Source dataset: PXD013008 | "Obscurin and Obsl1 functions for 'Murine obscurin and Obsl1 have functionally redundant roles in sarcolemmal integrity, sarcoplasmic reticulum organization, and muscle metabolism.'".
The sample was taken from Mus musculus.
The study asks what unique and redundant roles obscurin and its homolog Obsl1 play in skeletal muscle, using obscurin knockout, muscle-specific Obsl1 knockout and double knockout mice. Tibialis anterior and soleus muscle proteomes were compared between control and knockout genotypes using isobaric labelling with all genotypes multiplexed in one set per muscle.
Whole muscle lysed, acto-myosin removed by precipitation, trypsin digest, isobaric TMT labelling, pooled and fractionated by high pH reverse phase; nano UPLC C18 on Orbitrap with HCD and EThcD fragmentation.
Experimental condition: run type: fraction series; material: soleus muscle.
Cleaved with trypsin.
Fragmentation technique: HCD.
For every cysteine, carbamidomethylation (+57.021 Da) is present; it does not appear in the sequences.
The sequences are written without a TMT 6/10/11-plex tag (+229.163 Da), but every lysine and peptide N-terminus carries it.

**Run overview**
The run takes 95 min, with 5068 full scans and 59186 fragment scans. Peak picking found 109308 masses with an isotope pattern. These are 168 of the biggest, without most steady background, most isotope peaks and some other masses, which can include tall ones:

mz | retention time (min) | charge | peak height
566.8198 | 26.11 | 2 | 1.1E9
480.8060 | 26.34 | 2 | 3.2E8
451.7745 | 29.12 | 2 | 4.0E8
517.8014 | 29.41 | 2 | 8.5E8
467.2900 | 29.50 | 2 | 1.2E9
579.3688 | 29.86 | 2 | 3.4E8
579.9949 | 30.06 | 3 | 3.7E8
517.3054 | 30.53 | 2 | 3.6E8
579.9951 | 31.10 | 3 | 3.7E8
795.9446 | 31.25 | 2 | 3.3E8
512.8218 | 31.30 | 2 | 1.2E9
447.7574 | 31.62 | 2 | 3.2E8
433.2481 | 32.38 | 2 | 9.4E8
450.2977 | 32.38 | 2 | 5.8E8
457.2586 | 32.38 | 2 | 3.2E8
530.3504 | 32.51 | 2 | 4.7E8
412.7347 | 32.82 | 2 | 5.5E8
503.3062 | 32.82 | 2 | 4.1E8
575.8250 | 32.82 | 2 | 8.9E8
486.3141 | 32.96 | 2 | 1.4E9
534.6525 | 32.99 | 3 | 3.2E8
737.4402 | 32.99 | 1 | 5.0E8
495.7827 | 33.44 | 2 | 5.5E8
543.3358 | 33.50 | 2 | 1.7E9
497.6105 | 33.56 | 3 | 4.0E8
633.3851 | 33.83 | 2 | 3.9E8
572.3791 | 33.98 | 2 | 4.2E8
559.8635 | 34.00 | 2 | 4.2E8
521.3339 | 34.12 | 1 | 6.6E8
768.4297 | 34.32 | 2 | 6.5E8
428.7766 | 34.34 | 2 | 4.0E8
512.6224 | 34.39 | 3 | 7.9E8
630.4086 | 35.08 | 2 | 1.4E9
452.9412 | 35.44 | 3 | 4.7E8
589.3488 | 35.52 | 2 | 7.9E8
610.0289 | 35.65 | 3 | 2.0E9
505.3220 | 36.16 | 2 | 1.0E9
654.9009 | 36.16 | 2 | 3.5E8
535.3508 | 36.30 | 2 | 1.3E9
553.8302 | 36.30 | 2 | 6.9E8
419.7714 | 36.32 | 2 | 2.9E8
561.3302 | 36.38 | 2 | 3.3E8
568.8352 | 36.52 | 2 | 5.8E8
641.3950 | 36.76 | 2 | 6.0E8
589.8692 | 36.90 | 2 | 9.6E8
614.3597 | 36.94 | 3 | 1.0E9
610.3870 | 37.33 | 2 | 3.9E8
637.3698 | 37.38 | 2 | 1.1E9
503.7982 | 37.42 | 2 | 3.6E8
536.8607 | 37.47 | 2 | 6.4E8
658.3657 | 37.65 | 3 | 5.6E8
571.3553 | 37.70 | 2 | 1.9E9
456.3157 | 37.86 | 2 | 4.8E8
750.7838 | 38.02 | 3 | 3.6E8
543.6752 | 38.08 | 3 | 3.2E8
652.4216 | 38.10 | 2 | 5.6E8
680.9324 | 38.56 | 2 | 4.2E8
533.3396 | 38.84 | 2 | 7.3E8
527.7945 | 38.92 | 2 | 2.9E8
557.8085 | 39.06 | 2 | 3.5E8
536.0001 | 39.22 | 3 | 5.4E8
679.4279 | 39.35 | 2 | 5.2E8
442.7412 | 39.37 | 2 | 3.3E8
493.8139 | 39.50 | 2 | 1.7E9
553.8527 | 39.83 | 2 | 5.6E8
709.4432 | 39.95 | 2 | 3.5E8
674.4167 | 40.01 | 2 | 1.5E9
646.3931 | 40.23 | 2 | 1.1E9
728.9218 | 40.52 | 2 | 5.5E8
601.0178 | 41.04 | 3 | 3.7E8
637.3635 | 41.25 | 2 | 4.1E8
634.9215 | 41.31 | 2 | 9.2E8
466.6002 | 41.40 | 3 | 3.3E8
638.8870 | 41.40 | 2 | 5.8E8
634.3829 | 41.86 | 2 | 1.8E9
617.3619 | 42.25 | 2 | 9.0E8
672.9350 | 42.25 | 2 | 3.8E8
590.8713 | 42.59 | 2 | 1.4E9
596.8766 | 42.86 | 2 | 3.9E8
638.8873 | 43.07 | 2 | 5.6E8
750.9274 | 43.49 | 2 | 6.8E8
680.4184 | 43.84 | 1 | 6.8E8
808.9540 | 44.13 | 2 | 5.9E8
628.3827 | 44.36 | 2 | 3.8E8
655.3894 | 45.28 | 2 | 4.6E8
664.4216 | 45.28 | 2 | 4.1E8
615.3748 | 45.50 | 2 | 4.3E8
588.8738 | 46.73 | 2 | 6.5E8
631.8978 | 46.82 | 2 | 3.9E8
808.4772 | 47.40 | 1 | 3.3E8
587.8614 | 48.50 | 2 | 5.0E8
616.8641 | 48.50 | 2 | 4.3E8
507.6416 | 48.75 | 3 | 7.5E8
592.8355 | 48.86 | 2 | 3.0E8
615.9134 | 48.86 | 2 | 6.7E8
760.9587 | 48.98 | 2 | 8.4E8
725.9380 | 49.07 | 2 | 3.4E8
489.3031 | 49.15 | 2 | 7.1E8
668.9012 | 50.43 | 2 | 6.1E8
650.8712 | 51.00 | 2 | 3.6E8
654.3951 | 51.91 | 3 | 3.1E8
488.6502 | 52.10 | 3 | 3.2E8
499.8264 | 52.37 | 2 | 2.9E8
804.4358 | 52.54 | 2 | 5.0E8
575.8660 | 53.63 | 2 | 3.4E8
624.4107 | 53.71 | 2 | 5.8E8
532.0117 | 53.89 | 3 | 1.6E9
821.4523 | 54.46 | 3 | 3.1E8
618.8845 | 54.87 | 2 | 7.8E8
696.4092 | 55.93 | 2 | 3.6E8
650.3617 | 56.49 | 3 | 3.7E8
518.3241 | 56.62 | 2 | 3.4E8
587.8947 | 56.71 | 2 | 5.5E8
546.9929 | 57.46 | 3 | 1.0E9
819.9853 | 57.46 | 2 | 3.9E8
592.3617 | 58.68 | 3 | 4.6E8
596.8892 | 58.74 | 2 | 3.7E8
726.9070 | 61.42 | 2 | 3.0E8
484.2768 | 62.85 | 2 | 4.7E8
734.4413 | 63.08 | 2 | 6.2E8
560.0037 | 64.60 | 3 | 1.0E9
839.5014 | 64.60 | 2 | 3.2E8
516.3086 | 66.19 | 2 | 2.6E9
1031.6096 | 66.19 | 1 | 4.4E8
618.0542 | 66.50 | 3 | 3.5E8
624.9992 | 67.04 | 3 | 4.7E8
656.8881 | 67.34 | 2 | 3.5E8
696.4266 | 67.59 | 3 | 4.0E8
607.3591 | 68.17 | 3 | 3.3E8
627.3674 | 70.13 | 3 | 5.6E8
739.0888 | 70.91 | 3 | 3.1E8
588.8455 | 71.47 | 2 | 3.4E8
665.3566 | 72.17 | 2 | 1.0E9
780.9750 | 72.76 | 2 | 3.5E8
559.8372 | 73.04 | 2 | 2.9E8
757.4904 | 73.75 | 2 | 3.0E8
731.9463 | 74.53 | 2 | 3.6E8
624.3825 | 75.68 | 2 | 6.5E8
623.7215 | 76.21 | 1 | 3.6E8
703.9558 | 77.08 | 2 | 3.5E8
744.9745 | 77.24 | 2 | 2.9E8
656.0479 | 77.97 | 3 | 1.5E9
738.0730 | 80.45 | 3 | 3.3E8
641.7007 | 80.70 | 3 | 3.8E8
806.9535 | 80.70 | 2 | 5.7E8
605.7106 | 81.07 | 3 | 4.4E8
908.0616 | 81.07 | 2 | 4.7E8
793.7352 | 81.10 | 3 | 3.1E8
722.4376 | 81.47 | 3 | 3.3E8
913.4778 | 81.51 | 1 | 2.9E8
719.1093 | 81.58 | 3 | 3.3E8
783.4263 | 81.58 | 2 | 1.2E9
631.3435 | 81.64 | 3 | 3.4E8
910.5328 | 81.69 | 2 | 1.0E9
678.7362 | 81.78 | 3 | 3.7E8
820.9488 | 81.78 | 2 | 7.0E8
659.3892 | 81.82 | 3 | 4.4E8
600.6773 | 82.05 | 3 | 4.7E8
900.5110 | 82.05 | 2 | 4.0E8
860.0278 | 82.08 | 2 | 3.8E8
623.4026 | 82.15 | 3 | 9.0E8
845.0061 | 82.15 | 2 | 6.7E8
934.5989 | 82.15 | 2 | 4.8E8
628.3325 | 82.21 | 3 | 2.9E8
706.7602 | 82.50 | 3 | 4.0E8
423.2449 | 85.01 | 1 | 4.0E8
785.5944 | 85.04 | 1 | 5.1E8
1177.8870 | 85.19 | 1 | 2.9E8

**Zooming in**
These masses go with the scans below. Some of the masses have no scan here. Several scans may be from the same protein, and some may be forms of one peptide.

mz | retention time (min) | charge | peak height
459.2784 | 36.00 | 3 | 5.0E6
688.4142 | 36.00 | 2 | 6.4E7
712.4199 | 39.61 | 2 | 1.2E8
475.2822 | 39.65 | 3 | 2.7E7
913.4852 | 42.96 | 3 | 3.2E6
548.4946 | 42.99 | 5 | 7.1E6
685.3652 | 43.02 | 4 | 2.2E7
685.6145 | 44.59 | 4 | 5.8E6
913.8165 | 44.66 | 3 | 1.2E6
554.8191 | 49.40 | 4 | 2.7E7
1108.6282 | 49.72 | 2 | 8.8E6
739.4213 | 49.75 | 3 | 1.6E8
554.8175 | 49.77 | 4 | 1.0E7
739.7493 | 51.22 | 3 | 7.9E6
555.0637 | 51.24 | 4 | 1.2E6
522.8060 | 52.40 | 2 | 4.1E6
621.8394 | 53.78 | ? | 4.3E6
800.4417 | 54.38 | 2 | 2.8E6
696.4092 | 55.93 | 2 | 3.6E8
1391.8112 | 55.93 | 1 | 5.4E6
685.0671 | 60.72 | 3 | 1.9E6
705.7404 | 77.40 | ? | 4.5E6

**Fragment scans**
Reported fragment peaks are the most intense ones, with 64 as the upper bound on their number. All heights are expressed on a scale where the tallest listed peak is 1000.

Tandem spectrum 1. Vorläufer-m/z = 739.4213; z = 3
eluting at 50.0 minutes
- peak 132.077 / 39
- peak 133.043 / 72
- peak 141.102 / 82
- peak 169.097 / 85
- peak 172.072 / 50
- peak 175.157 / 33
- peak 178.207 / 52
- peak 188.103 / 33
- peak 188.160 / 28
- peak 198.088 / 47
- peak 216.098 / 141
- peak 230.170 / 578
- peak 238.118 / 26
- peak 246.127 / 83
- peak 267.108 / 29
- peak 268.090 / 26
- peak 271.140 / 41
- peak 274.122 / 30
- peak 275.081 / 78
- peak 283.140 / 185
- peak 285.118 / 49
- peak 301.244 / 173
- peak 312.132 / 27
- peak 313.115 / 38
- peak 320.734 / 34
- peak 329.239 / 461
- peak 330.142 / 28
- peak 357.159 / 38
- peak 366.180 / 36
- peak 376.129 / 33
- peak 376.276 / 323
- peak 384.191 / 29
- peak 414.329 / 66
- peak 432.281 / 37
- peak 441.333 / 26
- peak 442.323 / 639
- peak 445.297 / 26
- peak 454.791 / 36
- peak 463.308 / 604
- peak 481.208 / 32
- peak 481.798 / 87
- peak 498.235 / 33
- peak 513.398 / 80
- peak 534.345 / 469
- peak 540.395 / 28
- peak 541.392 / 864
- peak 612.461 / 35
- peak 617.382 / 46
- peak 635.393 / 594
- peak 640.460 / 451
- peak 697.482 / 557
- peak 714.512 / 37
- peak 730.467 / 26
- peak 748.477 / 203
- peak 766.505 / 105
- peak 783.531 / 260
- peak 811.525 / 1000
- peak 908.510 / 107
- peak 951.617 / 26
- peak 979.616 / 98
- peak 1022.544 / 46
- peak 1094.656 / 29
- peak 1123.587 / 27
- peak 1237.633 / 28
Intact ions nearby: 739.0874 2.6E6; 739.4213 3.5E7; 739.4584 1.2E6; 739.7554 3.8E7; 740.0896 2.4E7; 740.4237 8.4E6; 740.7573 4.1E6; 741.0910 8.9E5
Sequences that fit:
#1 VIVVGNPANTNCLTASK: almost certain, 99%
From: Malate dehydrogenase, cytoplasmic (Mdh1, P14152)
Annotated peaks:
* 133.043 = C(cam) immonium
* 141.102 = internal PA-CO
* 169.097 = internal PA
* 172.072 = internal GN
* 188.103 = internal NT-CO
* 198.088 = internal NT-H2O
* 216.098 = internal NT
* 230.170 = whole tag
* 246.127 = internal CL-CO
* 271.140 = internal VGN
* 274.122 = internal CL
* 275.081 = internal NC
* 283.140 = internal NPA
* 301.244 = a1
* 312.132 = internal NTN-H2O
* 329.239 = b1
* 330.142 = internal NTN
* 376.129 = internal TNC
* 376.276 = y1
* 384.191 = internal PANT
* 414.329 = a2
* 442.323 = b2
* 445.297 = y2-H2O
* 463.308 = y2
* 513.398 = a3
* 534.345 = y3
* 541.392 = b3
* 612.461 = a4
* 617.382 = y4-H2O
* 635.393 = y4
* 640.460 = b4
* 697.482 = b5
* 730.467 = y5-H2O
* 748.477 = y5
* 783.531 = a6
* 811.525 = b6
* 908.510 = y6
* 951.617 = a8
* 979.616 = b8
* 1022.544 = y7
* 1237.633 = y9

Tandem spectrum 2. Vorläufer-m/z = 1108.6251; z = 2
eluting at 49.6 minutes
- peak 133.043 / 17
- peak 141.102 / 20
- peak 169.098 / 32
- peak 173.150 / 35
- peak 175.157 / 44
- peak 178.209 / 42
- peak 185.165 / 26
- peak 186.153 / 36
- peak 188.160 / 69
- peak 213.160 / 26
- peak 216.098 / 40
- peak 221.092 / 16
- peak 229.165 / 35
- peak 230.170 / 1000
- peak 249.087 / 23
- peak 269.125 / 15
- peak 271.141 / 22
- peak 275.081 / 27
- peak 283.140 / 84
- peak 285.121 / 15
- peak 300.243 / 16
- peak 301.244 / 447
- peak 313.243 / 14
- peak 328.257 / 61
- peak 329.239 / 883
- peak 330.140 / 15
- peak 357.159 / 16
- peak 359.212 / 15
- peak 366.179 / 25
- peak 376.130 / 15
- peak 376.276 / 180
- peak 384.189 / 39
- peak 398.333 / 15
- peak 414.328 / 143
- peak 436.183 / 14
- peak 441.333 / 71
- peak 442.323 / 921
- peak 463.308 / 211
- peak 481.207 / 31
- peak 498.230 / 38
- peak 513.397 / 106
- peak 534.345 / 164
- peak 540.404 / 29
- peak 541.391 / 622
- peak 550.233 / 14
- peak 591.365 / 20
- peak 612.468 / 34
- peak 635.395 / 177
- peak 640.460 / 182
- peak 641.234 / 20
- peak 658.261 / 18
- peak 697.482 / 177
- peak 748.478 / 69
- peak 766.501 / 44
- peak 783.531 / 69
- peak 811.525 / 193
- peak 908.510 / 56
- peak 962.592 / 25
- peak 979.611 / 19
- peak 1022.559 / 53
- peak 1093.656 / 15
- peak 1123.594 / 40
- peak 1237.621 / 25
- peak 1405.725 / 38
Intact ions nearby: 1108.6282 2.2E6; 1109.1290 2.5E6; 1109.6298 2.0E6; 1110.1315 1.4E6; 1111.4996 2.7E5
Same neutral mass as scan 1, at another charge and at about the same time. Shared peaks include scan 1's b8, y1, y2, y3, y4, y5, y6 and y7.
Sequences that fit:
#1 VIVVGNPANTNCLTASK: almost certain, 99%
From: Malate dehydrogenase, cytoplasmic (Mdh1, P14152)
Annotated peaks:
* 133.043 = C(cam) immonium
* 141.102 = internal PA-CO
* 169.098 = internal PA
* 185.165 = internal IV-CO
* 213.160 = internal IV
* 216.098 = internal NT
* 230.170 = whole tag
* 269.125 = internal GNP
* 271.141 = internal VGN
* 275.081 = internal NC
* 283.140 = internal NPA
* 301.244 = a1
* 329.239 = b1
* 330.140 = internal NTN
* 376.130 = internal TNC
* 376.276 = y1
* 384.189 = internal PANT
* 414.328 = a2
* 442.323 = b2
* 463.308 = y2
* 498.230 = internal PANTN
* 513.397 = a3
* 534.345 = y3
* 541.391 = b3
* 612.468 = a4
* 635.395 = y4
* 640.460 = b4
* 658.261 = internal PANTNC
* 697.482 = b5
* 748.478 = y5
* 783.531 = a6
* 811.525 = b6
* 908.510 = y6
* 962.592 = b8-NH3
* 979.611 = b8
* 1022.559 = y7
* 1093.656 = b9
* 1123.594 = y8
* 1405.725 = y11

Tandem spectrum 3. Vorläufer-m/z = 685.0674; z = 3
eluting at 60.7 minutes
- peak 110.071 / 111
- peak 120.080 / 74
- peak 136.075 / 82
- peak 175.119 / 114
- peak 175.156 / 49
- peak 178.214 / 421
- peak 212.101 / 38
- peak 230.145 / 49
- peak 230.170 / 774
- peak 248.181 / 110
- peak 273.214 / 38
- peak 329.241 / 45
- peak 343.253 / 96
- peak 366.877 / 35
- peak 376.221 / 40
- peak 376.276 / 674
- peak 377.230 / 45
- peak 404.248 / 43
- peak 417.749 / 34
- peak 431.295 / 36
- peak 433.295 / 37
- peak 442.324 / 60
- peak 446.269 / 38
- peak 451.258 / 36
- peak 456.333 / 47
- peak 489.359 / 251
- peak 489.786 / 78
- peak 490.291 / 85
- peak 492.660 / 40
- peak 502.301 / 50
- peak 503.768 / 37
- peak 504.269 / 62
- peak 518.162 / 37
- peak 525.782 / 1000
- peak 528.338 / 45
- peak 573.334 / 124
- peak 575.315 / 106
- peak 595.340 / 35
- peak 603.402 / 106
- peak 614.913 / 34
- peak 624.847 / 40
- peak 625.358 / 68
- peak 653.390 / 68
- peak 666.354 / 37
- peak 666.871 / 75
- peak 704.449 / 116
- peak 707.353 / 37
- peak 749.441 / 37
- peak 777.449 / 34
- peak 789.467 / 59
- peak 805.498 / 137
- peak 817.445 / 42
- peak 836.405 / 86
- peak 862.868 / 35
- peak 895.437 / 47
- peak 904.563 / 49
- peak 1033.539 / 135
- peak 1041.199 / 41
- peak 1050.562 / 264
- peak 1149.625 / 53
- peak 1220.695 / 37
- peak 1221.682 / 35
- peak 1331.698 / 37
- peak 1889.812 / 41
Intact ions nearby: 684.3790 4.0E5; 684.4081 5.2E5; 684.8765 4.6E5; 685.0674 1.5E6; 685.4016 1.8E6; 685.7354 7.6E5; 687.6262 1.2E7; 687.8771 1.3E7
Sequences that fit:
#1 FRGPFTDVVTTNLK: almost certain, 99%
From: Vesicle-associated membrane protein-associated protein B (Vapb, Q9QY76)
Annotated peaks:
* 120.080 = F immonium
* 230.170 = whole tag
* 376.276 = y1
* 417.749 = b5²⁺
* 489.359 = y2
* 525.782 = b7²⁺
* 573.334 = b3-NH3
* 575.315 = b8²⁺
* 603.402 = y3
* 624.847 = b9²⁺
* 704.449 = y4
* 805.498 = y5
* 904.563 = y6
* 1033.539 = b7-NH3
* 1050.562 = b7
* 1149.625 = b8

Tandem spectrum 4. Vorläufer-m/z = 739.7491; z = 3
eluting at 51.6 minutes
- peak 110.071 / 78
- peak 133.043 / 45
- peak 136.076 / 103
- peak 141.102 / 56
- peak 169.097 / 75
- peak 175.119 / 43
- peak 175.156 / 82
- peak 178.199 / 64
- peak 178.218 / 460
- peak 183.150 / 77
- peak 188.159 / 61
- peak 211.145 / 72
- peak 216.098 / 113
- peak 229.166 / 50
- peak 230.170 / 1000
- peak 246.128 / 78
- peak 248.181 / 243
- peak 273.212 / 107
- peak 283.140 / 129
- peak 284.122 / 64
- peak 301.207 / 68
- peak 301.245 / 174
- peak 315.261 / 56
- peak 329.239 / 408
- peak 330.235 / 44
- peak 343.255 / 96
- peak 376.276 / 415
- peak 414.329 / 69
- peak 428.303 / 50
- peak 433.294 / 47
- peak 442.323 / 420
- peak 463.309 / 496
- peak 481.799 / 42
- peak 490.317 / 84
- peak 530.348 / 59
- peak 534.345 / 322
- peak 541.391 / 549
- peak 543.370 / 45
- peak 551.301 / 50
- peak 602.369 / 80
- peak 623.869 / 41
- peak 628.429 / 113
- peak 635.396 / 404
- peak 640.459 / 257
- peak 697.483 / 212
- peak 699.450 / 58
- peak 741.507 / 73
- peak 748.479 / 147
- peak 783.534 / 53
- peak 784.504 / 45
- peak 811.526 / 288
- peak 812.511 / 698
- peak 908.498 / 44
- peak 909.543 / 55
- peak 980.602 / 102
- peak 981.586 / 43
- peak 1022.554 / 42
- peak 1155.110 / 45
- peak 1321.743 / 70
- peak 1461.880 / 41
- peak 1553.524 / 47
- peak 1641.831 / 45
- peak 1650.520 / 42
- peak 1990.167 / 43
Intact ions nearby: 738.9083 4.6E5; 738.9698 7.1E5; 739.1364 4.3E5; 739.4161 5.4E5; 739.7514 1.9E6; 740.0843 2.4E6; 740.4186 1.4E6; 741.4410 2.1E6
Relative to scan 1, this peptide measures about 0.98 Da heavier. Recurring here: scan 1's b5, y1, y2, y3, y4, y5, y6 and y7. Shifted by that mass: scan 1's b6 to 812.511, b8 to 980.602.
Sequences that fit:
#1 VIVVGN(+0.98)PANTNCLTASK: highly likely, 90%
#2 VIVVGNPAN(+0.98)TNCLTASK: less likely, 5%
The fragments leave the site open.
From: Malate dehydrogenase, cytoplasmic (Mdh1, P14152)
Annotated peaks under the best match:
* 133.043 = C(cam) immonium
* 141.102 = internal PA-CO
* 169.097 = internal PA
* 216.098 = internal NT
* 230.170 = whole tag
* 283.140 = internal PAN
* 284.122 = internal N(+0.98)PA
* 301.245 = a1
* 329.239 = b1
* 376.276 = y1
* 414.329 = a2
* 442.323 = b2
* 463.309 = y2
* 534.345 = y3
* 541.391 = b3
* 635.396 = y4
* 640.459 = b4
* 697.483 = b5
* 748.479 = y5
* 812.511 = b6
* 908.498 = y6
* 980.602 = b8
* 1022.554 = y7

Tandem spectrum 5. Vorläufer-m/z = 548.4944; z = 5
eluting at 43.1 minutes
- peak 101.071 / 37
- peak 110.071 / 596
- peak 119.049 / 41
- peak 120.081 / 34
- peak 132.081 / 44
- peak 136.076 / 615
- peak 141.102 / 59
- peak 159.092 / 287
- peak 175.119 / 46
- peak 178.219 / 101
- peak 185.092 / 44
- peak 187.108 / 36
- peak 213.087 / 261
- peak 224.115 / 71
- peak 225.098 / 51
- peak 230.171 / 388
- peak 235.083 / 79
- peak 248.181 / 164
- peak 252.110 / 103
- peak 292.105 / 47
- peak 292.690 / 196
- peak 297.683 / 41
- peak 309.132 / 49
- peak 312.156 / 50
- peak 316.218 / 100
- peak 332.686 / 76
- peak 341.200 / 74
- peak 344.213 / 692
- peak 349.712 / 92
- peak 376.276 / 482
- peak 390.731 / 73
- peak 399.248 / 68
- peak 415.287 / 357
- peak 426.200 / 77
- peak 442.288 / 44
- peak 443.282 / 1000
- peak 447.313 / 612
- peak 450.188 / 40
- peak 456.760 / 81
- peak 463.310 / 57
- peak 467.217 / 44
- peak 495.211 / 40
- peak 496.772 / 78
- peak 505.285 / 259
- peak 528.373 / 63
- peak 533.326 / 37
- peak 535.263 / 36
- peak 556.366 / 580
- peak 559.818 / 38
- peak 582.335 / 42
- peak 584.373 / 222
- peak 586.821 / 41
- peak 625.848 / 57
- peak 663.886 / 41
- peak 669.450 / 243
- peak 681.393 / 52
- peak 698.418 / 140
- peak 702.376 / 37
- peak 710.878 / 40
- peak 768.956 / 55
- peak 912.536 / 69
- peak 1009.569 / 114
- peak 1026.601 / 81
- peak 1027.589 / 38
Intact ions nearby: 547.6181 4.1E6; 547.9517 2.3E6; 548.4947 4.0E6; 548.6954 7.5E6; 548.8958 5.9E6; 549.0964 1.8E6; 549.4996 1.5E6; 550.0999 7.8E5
Sequences that fit:
#1 NVIIWGNHSSTQYPDVNHAK: almost certain, 99%
From: Malate dehydrogenase, cytoplasmic (Mdh1, P14152)
Annotated peaks:
* 101.071 = Q immonium
* 110.071 = H immonium
* 136.076 = Y immonium
* 159.092 = W immonium
* 185.092 = internal PD-CO
* 213.087 = internal PD
* 224.115 = internal NH-CO
* 225.098 = internal HS
* 230.171 = whole tag
* 252.110 = internal NH
* 292.690 = y3²⁺
* 309.132 = internal GNH
* 312.156 = internal PDV
* 316.218 = a1
* 341.200 = y4-NH3²⁺
* 344.213 = b1
* 349.712 = y4²⁺
* 376.276 = y1
* 390.731 = y5-NH3²⁺
* 399.248 = y5²⁺
* 415.287 = a2
* 426.200 = internal PDVN
* 443.282 = b2
* 447.313 = y2
* 456.760 = y6²⁺
* 495.211 = internal WGNH
* 496.772 = y7-NH3²⁺
* 505.285 = y7²⁺
* 528.373 = a3
* 556.366 = b3
* 582.335 = b8²⁺
* 584.373 = y3
* 586.821 = y8²⁺
* 625.848 = b9²⁺
* 669.450 = b4
* 681.393 = y4-NH3
* 698.418 = y4
* 710.878 = b11-H2O²⁺
* 1009.569 = y7
* 1026.601 = b7

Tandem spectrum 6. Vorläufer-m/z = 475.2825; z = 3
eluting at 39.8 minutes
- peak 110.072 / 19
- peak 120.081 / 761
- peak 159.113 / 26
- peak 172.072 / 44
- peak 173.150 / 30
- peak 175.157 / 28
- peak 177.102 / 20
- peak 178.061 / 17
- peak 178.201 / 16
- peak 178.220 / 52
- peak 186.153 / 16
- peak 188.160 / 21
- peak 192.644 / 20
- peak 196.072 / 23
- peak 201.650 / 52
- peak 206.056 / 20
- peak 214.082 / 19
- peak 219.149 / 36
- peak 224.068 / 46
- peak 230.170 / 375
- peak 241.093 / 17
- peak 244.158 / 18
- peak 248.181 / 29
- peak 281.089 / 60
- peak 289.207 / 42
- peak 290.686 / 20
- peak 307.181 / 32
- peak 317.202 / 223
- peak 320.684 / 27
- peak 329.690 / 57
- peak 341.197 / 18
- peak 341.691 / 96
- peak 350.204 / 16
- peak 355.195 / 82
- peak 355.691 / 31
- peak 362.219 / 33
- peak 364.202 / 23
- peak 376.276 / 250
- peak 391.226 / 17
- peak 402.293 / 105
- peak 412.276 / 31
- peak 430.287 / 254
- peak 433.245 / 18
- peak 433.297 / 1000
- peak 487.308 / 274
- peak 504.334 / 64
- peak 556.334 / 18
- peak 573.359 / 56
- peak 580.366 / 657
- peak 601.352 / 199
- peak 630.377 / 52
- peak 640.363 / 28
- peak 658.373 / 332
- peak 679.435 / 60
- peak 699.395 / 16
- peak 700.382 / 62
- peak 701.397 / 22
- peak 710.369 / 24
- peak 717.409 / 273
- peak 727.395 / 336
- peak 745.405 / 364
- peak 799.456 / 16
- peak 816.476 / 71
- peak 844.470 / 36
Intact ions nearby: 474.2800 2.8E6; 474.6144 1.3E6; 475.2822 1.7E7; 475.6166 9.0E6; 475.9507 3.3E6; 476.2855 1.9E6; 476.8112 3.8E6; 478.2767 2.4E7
Sequences that fit:
#1 SIGNGSVFGK: almost certain, 99%
From: Malate dehydrogenase, cytoplasmic (Mdh1, P14152)
Annotated peaks:
* 120.081 = F immonium
* 172.072 = internal GN
* 230.170 = whole tag
* 289.207 = a1
* 290.686 = y3²⁺
* 317.202 = b1
* 376.276 = y1
* 402.293 = a2
* 412.276 = b2-H2O
* 430.287 = b2
* 433.297 = y2
* 487.308 = b3
* 573.359 = a4
* 580.366 = y3
* 601.352 = b4
* 630.377 = a5
* 640.363 = b5-H2O
* 658.373 = b5
* 679.435 = y4
* 717.409 = a6
* 727.395 = b6-H2O
* 745.405 = b6
* 816.476 = a7
* 844.470 = b7

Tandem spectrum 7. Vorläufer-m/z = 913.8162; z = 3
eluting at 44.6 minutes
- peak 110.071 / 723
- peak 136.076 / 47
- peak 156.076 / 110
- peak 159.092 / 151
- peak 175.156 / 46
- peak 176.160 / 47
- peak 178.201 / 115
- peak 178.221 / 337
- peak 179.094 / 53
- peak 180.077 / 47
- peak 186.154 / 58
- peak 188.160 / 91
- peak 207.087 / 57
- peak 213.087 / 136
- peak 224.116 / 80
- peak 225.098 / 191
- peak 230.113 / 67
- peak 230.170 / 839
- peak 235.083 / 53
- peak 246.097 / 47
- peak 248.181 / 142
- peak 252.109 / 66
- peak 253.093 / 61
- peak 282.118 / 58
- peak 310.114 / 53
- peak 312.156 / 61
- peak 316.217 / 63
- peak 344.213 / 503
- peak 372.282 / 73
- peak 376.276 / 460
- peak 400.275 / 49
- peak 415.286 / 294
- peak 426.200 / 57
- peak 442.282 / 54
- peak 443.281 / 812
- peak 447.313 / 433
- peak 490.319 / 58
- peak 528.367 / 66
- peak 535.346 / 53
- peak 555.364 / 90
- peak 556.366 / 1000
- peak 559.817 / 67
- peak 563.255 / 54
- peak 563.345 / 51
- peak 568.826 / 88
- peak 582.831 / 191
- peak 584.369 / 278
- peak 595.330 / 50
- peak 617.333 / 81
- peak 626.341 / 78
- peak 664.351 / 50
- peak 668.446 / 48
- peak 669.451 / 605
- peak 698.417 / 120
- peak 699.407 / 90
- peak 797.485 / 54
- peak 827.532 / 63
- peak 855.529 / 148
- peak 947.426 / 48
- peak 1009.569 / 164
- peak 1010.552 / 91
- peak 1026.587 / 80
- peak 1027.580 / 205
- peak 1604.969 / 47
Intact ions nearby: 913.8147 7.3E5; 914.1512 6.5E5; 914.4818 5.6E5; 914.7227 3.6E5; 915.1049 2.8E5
Against scan 5, the neutral mass is about 0.99 Da heavier. The peaks in common include scan 5's b2, b3, b4, y1, y2, y3, y4 and y7. Shifted by that mass, divided by the ion's charge: that scan's b7 to 1027.580, b9²⁺ to 626.341.
Sequences that fit:
#1 NVIIWGN(+0.98)HSSTQYPDVNHAK: highly likely, 95%
From: Malate dehydrogenase, cytoplasmic (Mdh1, P14152)
Annotated peaks:
* 110.071 = H immonium
* 136.076 = Y immonium
* 159.092 = W immonium
* 207.087 = internal HS-H2O
* 213.087 = internal PD
* 224.116 = internal NH-CO
* 225.098 = internal HS
* 230.113 = internal TQ
* 230.170 = whole tag
* 252.109 = internal NH
* 253.093 = internal N(+0.98)H
* 310.114 = internal GN(+0.98)H
* 312.156 = internal PDV
* 316.217 = a1
* 344.213 = b1
* 376.276 = y1
* 415.286 = a2
* 426.200 = internal PDVN
* 443.281 = b2
* 447.313 = y2
* 528.367 = a3
* 556.366 = b3
* 563.255 = internal PDVNH
* 584.369 = y3
* 617.333 = b9-H2O²⁺
* 626.341 = b9²⁺
* 669.451 = b4
* 698.417 = y4
* 797.485 = y5
* 827.532 = a5
* 855.529 = b5
* 1009.569 = y7
* 1010.552 = b7-NH3
* 1027.580 = b7

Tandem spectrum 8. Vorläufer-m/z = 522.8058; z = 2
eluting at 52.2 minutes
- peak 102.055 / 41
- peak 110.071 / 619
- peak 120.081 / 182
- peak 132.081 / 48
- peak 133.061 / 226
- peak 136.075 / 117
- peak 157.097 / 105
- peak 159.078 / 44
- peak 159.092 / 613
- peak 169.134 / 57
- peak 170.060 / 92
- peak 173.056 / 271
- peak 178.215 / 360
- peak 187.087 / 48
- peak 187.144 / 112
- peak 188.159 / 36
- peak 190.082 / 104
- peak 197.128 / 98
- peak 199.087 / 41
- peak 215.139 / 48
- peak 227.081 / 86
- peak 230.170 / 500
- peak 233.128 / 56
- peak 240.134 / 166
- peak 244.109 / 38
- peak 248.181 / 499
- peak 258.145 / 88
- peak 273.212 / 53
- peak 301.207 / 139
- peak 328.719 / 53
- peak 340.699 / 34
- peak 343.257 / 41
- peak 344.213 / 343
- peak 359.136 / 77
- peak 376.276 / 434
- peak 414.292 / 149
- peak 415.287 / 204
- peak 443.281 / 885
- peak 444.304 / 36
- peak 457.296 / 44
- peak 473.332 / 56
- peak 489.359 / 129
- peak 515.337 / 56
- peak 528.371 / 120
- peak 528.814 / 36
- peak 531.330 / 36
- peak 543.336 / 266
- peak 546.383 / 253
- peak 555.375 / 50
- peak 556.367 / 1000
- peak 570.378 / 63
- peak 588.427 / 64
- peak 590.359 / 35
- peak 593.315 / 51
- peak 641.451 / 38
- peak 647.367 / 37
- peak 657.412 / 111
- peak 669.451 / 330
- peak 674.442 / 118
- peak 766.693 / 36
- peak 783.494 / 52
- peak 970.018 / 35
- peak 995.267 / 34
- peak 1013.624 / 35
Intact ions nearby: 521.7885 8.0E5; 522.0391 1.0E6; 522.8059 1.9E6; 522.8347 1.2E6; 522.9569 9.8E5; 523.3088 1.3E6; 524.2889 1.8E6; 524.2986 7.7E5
Compared with scan 5, the neutral mass is about 1693.84 Da lighter. Recurring here: that scan's b1, b2, b3 and b4.
Sequences that fit:
#1 NVIIWGN: almost certain, 98%
From: Malate dehydrogenase, cytoplasmic (Mdh1, P14152)
Annotated peaks:
* 133.061 = y1
* 159.092 = W immonium
* 173.056 = y2-NH3
* 190.082 = y2
* 230.170 = whole tag
* 244.109 = internal WG
* 344.213 = b1
* 359.136 = y3-NH3
* 415.287 = a2
* 443.281 = b2
* 528.371 = a3
* 556.367 = b3
* 641.451 = a4
* 669.451 = b4

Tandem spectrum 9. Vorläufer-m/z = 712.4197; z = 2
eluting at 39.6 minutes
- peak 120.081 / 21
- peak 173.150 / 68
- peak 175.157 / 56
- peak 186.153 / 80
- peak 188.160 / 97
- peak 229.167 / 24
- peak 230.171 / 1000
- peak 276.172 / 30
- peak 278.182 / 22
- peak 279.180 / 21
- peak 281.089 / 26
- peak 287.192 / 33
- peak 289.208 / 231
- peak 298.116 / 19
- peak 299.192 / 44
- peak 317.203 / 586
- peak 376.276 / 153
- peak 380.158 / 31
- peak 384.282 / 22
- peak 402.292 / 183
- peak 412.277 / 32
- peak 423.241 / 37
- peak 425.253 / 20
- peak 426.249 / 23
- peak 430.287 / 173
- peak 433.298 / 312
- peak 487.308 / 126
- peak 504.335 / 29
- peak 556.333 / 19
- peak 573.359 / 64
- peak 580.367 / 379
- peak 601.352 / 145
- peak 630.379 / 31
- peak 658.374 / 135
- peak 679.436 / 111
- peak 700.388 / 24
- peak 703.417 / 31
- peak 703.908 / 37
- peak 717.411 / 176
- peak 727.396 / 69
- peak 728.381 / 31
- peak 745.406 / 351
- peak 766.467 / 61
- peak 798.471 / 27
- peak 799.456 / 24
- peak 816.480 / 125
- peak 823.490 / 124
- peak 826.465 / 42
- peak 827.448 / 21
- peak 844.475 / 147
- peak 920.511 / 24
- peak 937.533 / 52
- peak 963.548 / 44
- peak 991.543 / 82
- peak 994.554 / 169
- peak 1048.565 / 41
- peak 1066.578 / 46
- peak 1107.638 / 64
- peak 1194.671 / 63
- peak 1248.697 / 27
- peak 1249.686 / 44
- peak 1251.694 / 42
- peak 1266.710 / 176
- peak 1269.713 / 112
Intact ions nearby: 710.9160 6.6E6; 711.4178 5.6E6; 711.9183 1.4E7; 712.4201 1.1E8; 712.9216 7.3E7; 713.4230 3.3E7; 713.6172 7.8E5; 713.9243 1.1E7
The same neutral mass as scan 6, in a different charge state and at about the same time. The peaks in common include scan 6's b4, b5, b6, b7, y1, y2, y3 and y4.
Sequences that fit:
#1 SIGNGSVFGK: almost certain, 99%
From: Malate dehydrogenase, cytoplasmic (Mdh1, P14152)
Annotated peaks:
* 120.081 = F immonium
* 230.171 = whole tag
* 289.208 = a1
* 317.203 = b1
* 376.276 = y1
* 402.292 = a2
* 412.277 = b2-H2O
* 430.287 = b2
* 433.298 = y2
* 487.308 = b3
* 573.359 = a4
* 580.367 = y3
* 601.352 = b4
* 630.379 = a5
* 658.374 = b5
* 679.436 = y4
* 703.417 = precursor-H2O²⁺
* 703.908 = precursor-NH3²⁺
* 717.411 = a6
* 727.396 = b6-H2O
* 728.381 = b6-NH3
* 745.406 = b6
* 766.467 = y5
* 816.480 = a7
* 823.490 = y6
* 826.465 = b7-H2O
* 827.448 = b7-NH3
* 844.475 = b7
* 920.511 = y7-NH3
* 937.533 = y7
* 963.548 = a8
* 991.543 = b8
* 994.554 = y8
* 1048.565 = b9
* 1107.638 = y9

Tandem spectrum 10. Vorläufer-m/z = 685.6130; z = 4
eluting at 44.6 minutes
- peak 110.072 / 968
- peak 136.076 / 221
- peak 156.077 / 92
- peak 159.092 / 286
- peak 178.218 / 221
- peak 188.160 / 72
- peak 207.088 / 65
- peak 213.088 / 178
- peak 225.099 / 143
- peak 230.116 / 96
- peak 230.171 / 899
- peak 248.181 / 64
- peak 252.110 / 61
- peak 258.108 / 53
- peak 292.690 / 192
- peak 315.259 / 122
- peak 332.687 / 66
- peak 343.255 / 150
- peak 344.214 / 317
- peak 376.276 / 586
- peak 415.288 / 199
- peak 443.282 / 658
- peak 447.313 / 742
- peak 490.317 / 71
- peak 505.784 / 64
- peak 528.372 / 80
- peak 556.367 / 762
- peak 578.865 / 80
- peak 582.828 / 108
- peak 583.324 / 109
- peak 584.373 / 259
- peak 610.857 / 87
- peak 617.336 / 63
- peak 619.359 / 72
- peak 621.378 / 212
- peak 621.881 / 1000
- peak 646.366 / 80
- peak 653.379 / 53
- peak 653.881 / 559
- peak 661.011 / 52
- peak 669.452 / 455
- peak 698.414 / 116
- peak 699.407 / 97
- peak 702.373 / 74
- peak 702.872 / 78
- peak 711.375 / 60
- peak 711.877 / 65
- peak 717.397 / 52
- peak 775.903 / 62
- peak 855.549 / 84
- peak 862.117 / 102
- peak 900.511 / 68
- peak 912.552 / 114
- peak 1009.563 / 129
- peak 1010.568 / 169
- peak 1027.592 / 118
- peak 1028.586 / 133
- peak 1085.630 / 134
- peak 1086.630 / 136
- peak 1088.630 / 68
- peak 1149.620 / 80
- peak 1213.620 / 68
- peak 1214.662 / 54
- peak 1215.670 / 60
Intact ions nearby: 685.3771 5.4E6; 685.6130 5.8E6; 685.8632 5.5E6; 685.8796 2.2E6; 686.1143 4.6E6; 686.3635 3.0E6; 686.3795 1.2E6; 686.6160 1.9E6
Same neutral mass as scan 7, in a different charge state and at about the same time. Shared peaks include scan 7's b2, b3, b4, y1, y2, y3, y4 and y7.
Sequences that fit:
#1 NVIIWGN(+0.98)HSSTQYPDVNHAK: highly likely, 95%
From: Malate dehydrogenase, cytoplasmic (Mdh1, P14152)
Annotated peaks:
* 110.072 = H immonium
* 136.076 = Y immonium
* 159.092 = W immonium
* 207.088 = internal HS-H2O
* 213.088 = internal PD
* 225.099 = internal HS
* 230.116 = internal TQ
* 230.171 = whole tag
* 252.110 = internal NH
* 292.690 = y3²⁺
* 344.214 = b1
* 376.276 = y1
* 415.288 = a2
* 443.282 = b2
* 447.313 = y2
* 528.372 = a3
* 556.367 = b3
* 582.828 = b8²⁺
* 584.373 = y3
* 617.336 = b9-H2O²⁺
* 669.452 = b4
* 698.414 = y4
* 711.375 = b11-H2O²⁺
* 711.877 = b11-H2O²⁺ iso1
* 912.552 = b6
* 1009.563 = y7

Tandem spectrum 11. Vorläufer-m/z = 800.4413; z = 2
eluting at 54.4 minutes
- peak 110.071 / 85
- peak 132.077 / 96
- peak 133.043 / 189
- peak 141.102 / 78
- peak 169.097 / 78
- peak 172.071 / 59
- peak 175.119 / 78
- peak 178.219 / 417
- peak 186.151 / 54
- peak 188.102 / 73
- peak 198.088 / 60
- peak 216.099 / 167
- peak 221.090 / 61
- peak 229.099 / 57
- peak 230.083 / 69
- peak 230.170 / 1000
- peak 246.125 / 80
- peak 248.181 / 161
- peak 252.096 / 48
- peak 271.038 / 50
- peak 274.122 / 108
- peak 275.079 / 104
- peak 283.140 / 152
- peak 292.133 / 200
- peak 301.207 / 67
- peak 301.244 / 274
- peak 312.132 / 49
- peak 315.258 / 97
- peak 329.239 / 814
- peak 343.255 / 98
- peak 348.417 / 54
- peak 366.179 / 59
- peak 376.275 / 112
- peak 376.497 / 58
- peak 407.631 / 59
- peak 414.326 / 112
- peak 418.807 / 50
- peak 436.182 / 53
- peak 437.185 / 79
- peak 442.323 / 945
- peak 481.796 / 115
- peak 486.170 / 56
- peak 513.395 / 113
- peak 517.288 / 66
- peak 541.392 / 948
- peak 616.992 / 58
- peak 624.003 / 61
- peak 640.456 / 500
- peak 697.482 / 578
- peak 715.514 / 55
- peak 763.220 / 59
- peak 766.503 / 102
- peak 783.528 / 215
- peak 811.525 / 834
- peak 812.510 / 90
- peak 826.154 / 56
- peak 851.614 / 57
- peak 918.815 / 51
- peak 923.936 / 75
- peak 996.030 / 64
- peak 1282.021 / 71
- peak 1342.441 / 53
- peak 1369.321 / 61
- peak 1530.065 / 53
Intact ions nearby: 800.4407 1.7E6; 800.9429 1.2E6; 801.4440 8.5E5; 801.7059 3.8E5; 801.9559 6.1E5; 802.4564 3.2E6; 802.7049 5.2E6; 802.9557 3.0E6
Compared with scan 2, this peptide measures about 616.37 Da lighter. The peaks in common include that scan's b1, b2, b3, b4, b5 and b6.
Sequences that fit:
#1 VIVVGNPANTNCL: almost certain, 99%
From: Malate dehydrogenase, cytoplasmic (Mdh1, P14152)
Annotated peaks:
* 133.043 = C(cam) immonium
* 141.102 = internal PA-CO
* 169.097 = internal PA
* 172.071 = internal GN
* 188.102 = internal NT-CO
* 198.088 = internal NT-H2O
* 216.099 = internal NT
* 230.170 = whole tag
* 274.122 = y2-H2O
* 275.079 = internal NC
* 283.140 = internal NPA
* 292.133 = y2
* 301.244 = a1
* 329.239 = b1
* 414.326 = a2
* 442.323 = b2
* 513.395 = a3
* 541.392 = b3
* 640.456 = b4
* 697.482 = b5
* 783.528 = a6
* 811.525 = b6

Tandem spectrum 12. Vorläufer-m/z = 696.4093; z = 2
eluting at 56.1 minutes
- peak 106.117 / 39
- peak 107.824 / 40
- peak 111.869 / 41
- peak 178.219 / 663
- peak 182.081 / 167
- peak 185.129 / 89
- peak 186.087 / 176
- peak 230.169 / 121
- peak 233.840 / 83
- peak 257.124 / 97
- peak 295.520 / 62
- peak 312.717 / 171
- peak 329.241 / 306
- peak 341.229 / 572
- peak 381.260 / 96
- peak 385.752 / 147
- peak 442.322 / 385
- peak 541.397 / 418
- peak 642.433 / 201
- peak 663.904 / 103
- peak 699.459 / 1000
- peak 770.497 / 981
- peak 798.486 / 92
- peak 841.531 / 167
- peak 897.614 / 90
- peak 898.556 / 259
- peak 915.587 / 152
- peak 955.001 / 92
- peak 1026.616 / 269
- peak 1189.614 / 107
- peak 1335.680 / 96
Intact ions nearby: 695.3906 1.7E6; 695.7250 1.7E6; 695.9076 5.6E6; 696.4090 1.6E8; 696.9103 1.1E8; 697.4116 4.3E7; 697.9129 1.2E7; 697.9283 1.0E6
Sequences that fit:
#1 VLVTGAAGQIAY: almost certain, 99%
From: Malate dehydrogenase, cytoplasmic (Mdh1, P14152)
Annotated peaks:
* 182.081 = y1
* 185.129 = internal IA
* 186.087 = internal GQ
* 230.169 = whole tag
* 257.124 = internal AGQ
* 329.241 = b1
* 442.322 = b2
* 541.397 = b3
* 642.433 = b4
* 699.459 = b5
* 770.497 = b6
* 841.531 = b7
* 898.556 = b8
* 1026.616 = b9

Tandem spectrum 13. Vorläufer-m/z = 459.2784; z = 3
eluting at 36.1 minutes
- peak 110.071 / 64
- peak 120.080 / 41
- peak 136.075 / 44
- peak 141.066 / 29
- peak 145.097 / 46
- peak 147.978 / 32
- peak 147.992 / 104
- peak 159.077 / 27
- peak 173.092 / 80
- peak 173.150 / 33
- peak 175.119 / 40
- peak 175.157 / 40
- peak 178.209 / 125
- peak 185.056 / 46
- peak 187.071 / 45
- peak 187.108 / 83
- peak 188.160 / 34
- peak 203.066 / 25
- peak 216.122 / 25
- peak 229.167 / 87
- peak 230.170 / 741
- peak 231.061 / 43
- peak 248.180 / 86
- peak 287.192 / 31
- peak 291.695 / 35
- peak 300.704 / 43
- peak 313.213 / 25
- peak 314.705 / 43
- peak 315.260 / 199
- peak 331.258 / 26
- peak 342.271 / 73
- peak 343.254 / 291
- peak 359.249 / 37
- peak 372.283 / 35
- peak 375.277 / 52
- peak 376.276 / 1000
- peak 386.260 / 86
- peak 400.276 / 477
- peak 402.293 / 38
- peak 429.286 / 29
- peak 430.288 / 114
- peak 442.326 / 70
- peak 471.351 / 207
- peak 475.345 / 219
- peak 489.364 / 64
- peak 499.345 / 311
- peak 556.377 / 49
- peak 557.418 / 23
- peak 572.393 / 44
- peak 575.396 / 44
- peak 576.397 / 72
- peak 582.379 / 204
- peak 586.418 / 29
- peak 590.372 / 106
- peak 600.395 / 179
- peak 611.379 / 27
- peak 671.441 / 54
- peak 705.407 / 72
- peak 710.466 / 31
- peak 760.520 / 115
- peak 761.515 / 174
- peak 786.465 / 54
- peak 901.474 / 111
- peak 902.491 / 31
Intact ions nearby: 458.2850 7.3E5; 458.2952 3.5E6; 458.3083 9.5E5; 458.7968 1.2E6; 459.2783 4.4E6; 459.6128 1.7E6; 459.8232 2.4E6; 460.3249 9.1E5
Sequences that fit:
#1 LGVTADDVK: almost certain, 99%
From: Malate dehydrogenase, cytoplasmic (Mdh1, P14152)
Annotated peaks:
* 145.097 = internal TA-CO
* 159.077 = internal AD-CO
* 173.092 = internal TA
* 187.071 = internal AD
* 203.066 = internal DD-CO
* 230.170 = whole tag
* 231.061 = internal DD
* 315.260 = a1
* 343.254 = b1
* 359.249 = y1-NH3
* 372.283 = a2
* 376.276 = y1
* 400.276 = b2
* 471.351 = a3
* 475.345 = y2
* 499.345 = b3
* 582.379 = b4-H2O
* 590.372 = y3
* 600.395 = b4

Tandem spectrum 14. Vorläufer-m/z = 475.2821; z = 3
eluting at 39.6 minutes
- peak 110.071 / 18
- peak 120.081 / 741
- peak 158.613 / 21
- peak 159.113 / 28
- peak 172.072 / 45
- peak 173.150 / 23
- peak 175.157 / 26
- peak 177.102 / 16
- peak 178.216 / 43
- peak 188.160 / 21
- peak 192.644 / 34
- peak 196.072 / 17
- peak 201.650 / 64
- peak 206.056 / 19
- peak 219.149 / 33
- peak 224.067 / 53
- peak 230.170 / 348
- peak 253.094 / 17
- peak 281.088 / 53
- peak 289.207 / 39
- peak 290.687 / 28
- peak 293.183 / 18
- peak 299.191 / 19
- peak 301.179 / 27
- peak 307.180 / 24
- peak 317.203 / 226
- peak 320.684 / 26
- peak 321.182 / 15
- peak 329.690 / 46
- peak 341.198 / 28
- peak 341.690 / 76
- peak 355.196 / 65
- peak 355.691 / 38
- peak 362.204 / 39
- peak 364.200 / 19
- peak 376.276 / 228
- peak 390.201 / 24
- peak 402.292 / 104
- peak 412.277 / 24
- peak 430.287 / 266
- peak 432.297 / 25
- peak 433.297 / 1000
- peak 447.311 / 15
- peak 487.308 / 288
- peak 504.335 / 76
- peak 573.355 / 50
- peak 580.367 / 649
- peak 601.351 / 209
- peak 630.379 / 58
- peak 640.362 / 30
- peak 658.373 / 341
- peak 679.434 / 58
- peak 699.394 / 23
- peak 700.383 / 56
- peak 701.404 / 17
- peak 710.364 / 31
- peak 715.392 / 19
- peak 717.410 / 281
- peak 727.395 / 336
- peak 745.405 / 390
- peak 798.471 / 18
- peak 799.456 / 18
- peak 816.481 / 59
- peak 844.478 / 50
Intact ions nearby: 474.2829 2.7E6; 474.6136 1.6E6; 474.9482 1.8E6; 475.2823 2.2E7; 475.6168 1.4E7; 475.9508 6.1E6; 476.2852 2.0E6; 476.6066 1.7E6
The same neutral mass as scan 9, at another charge and at about the same time. Shared peaks include that scan's b4, b5, b6, b7, y1, y2, y3 and y4.
Sequences that fit:
#1 SIGNGSVFGK: almost certain, 99%
From: Malate dehydrogenase, cytoplasmic (Mdh1, P14152)
Annotated peaks:
* 120.081 = F immonium
* 172.072 = internal GN
* 230.170 = whole tag
* 289.207 = a1
* 290.687 = y3²⁺
* 317.203 = b1
* 376.276 = y1
* 402.292 = a2
* 412.277 = b2-H2O
* 430.287 = b2
* 433.297 = y2
* 487.308 = b3
* 573.355 = a4
* 580.367 = y3
* 601.351 = b4
* 630.379 = a5
* 640.362 = b5-H2O
* 658.373 = b5
* 679.434 = y4
* 717.410 = a6
* 727.395 = b6-H2O
* 745.405 = b6
* 816.481 = a7
* 844.478 = b7

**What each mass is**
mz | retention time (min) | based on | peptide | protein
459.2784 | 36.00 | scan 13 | LGVTADDVK | Mdh1
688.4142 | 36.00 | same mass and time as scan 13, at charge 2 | LGVTADDVK | Mdh1
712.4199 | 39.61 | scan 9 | SIGNGSVFGK | Mdh1
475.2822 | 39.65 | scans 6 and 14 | SIGNGSVFGK | Mdh1
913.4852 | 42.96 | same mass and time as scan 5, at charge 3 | NVIIWGNHSSTQYPDVNHAK | Mdh1
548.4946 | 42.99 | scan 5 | NVIIWGNHSSTQYPDVNHAK | Mdh1
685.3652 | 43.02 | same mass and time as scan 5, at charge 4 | NVIIWGNHSSTQYPDVNHAK | Mdh1
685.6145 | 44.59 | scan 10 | NVIIWGN(+0.98)HSSTQYPDVNHAK | Mdh1
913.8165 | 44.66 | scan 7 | NVIIWGN(+0.98)HSSTQYPDVNHAK | Mdh1
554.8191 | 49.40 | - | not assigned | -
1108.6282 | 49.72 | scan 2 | VIVVGNPANTNCLTASK | Mdh1
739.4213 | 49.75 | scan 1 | VIVVGNPANTNCLTASK | Mdh1
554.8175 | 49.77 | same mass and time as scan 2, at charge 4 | VIVVGNPANTNCLTASK | Mdh1
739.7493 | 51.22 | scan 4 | VIVVGN(+0.98)PANTNCLTASK (site uncertain) | Mdh1
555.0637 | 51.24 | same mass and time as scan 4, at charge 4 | VIVVGN(+0.98)PANTNCLTASK (site uncertain) | Mdh1
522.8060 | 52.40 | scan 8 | NVIIWGN | Mdh1
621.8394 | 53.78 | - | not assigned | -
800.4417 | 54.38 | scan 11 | VIVVGNPANTNCL | Mdh1
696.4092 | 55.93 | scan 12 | VLVTGAAGQIAY | Mdh1
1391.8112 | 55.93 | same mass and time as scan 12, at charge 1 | VLVTGAAGQIAY | Mdh1
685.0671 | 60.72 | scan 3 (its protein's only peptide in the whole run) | FRGPFTDVVTTNLK | Vapb (rests on one peptide)
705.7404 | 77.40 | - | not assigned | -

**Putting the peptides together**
- Scans 1, 2, 4, 5, 6, 7, 8, 9, 10, 11, 12, 13 and 14: 7 peptides of Malate dehydrogenase, cytoplasmic (Mdh1, P14152). These scans cover residues 7-18, 23-32, 126-142 and 171-199 of its 334 residues.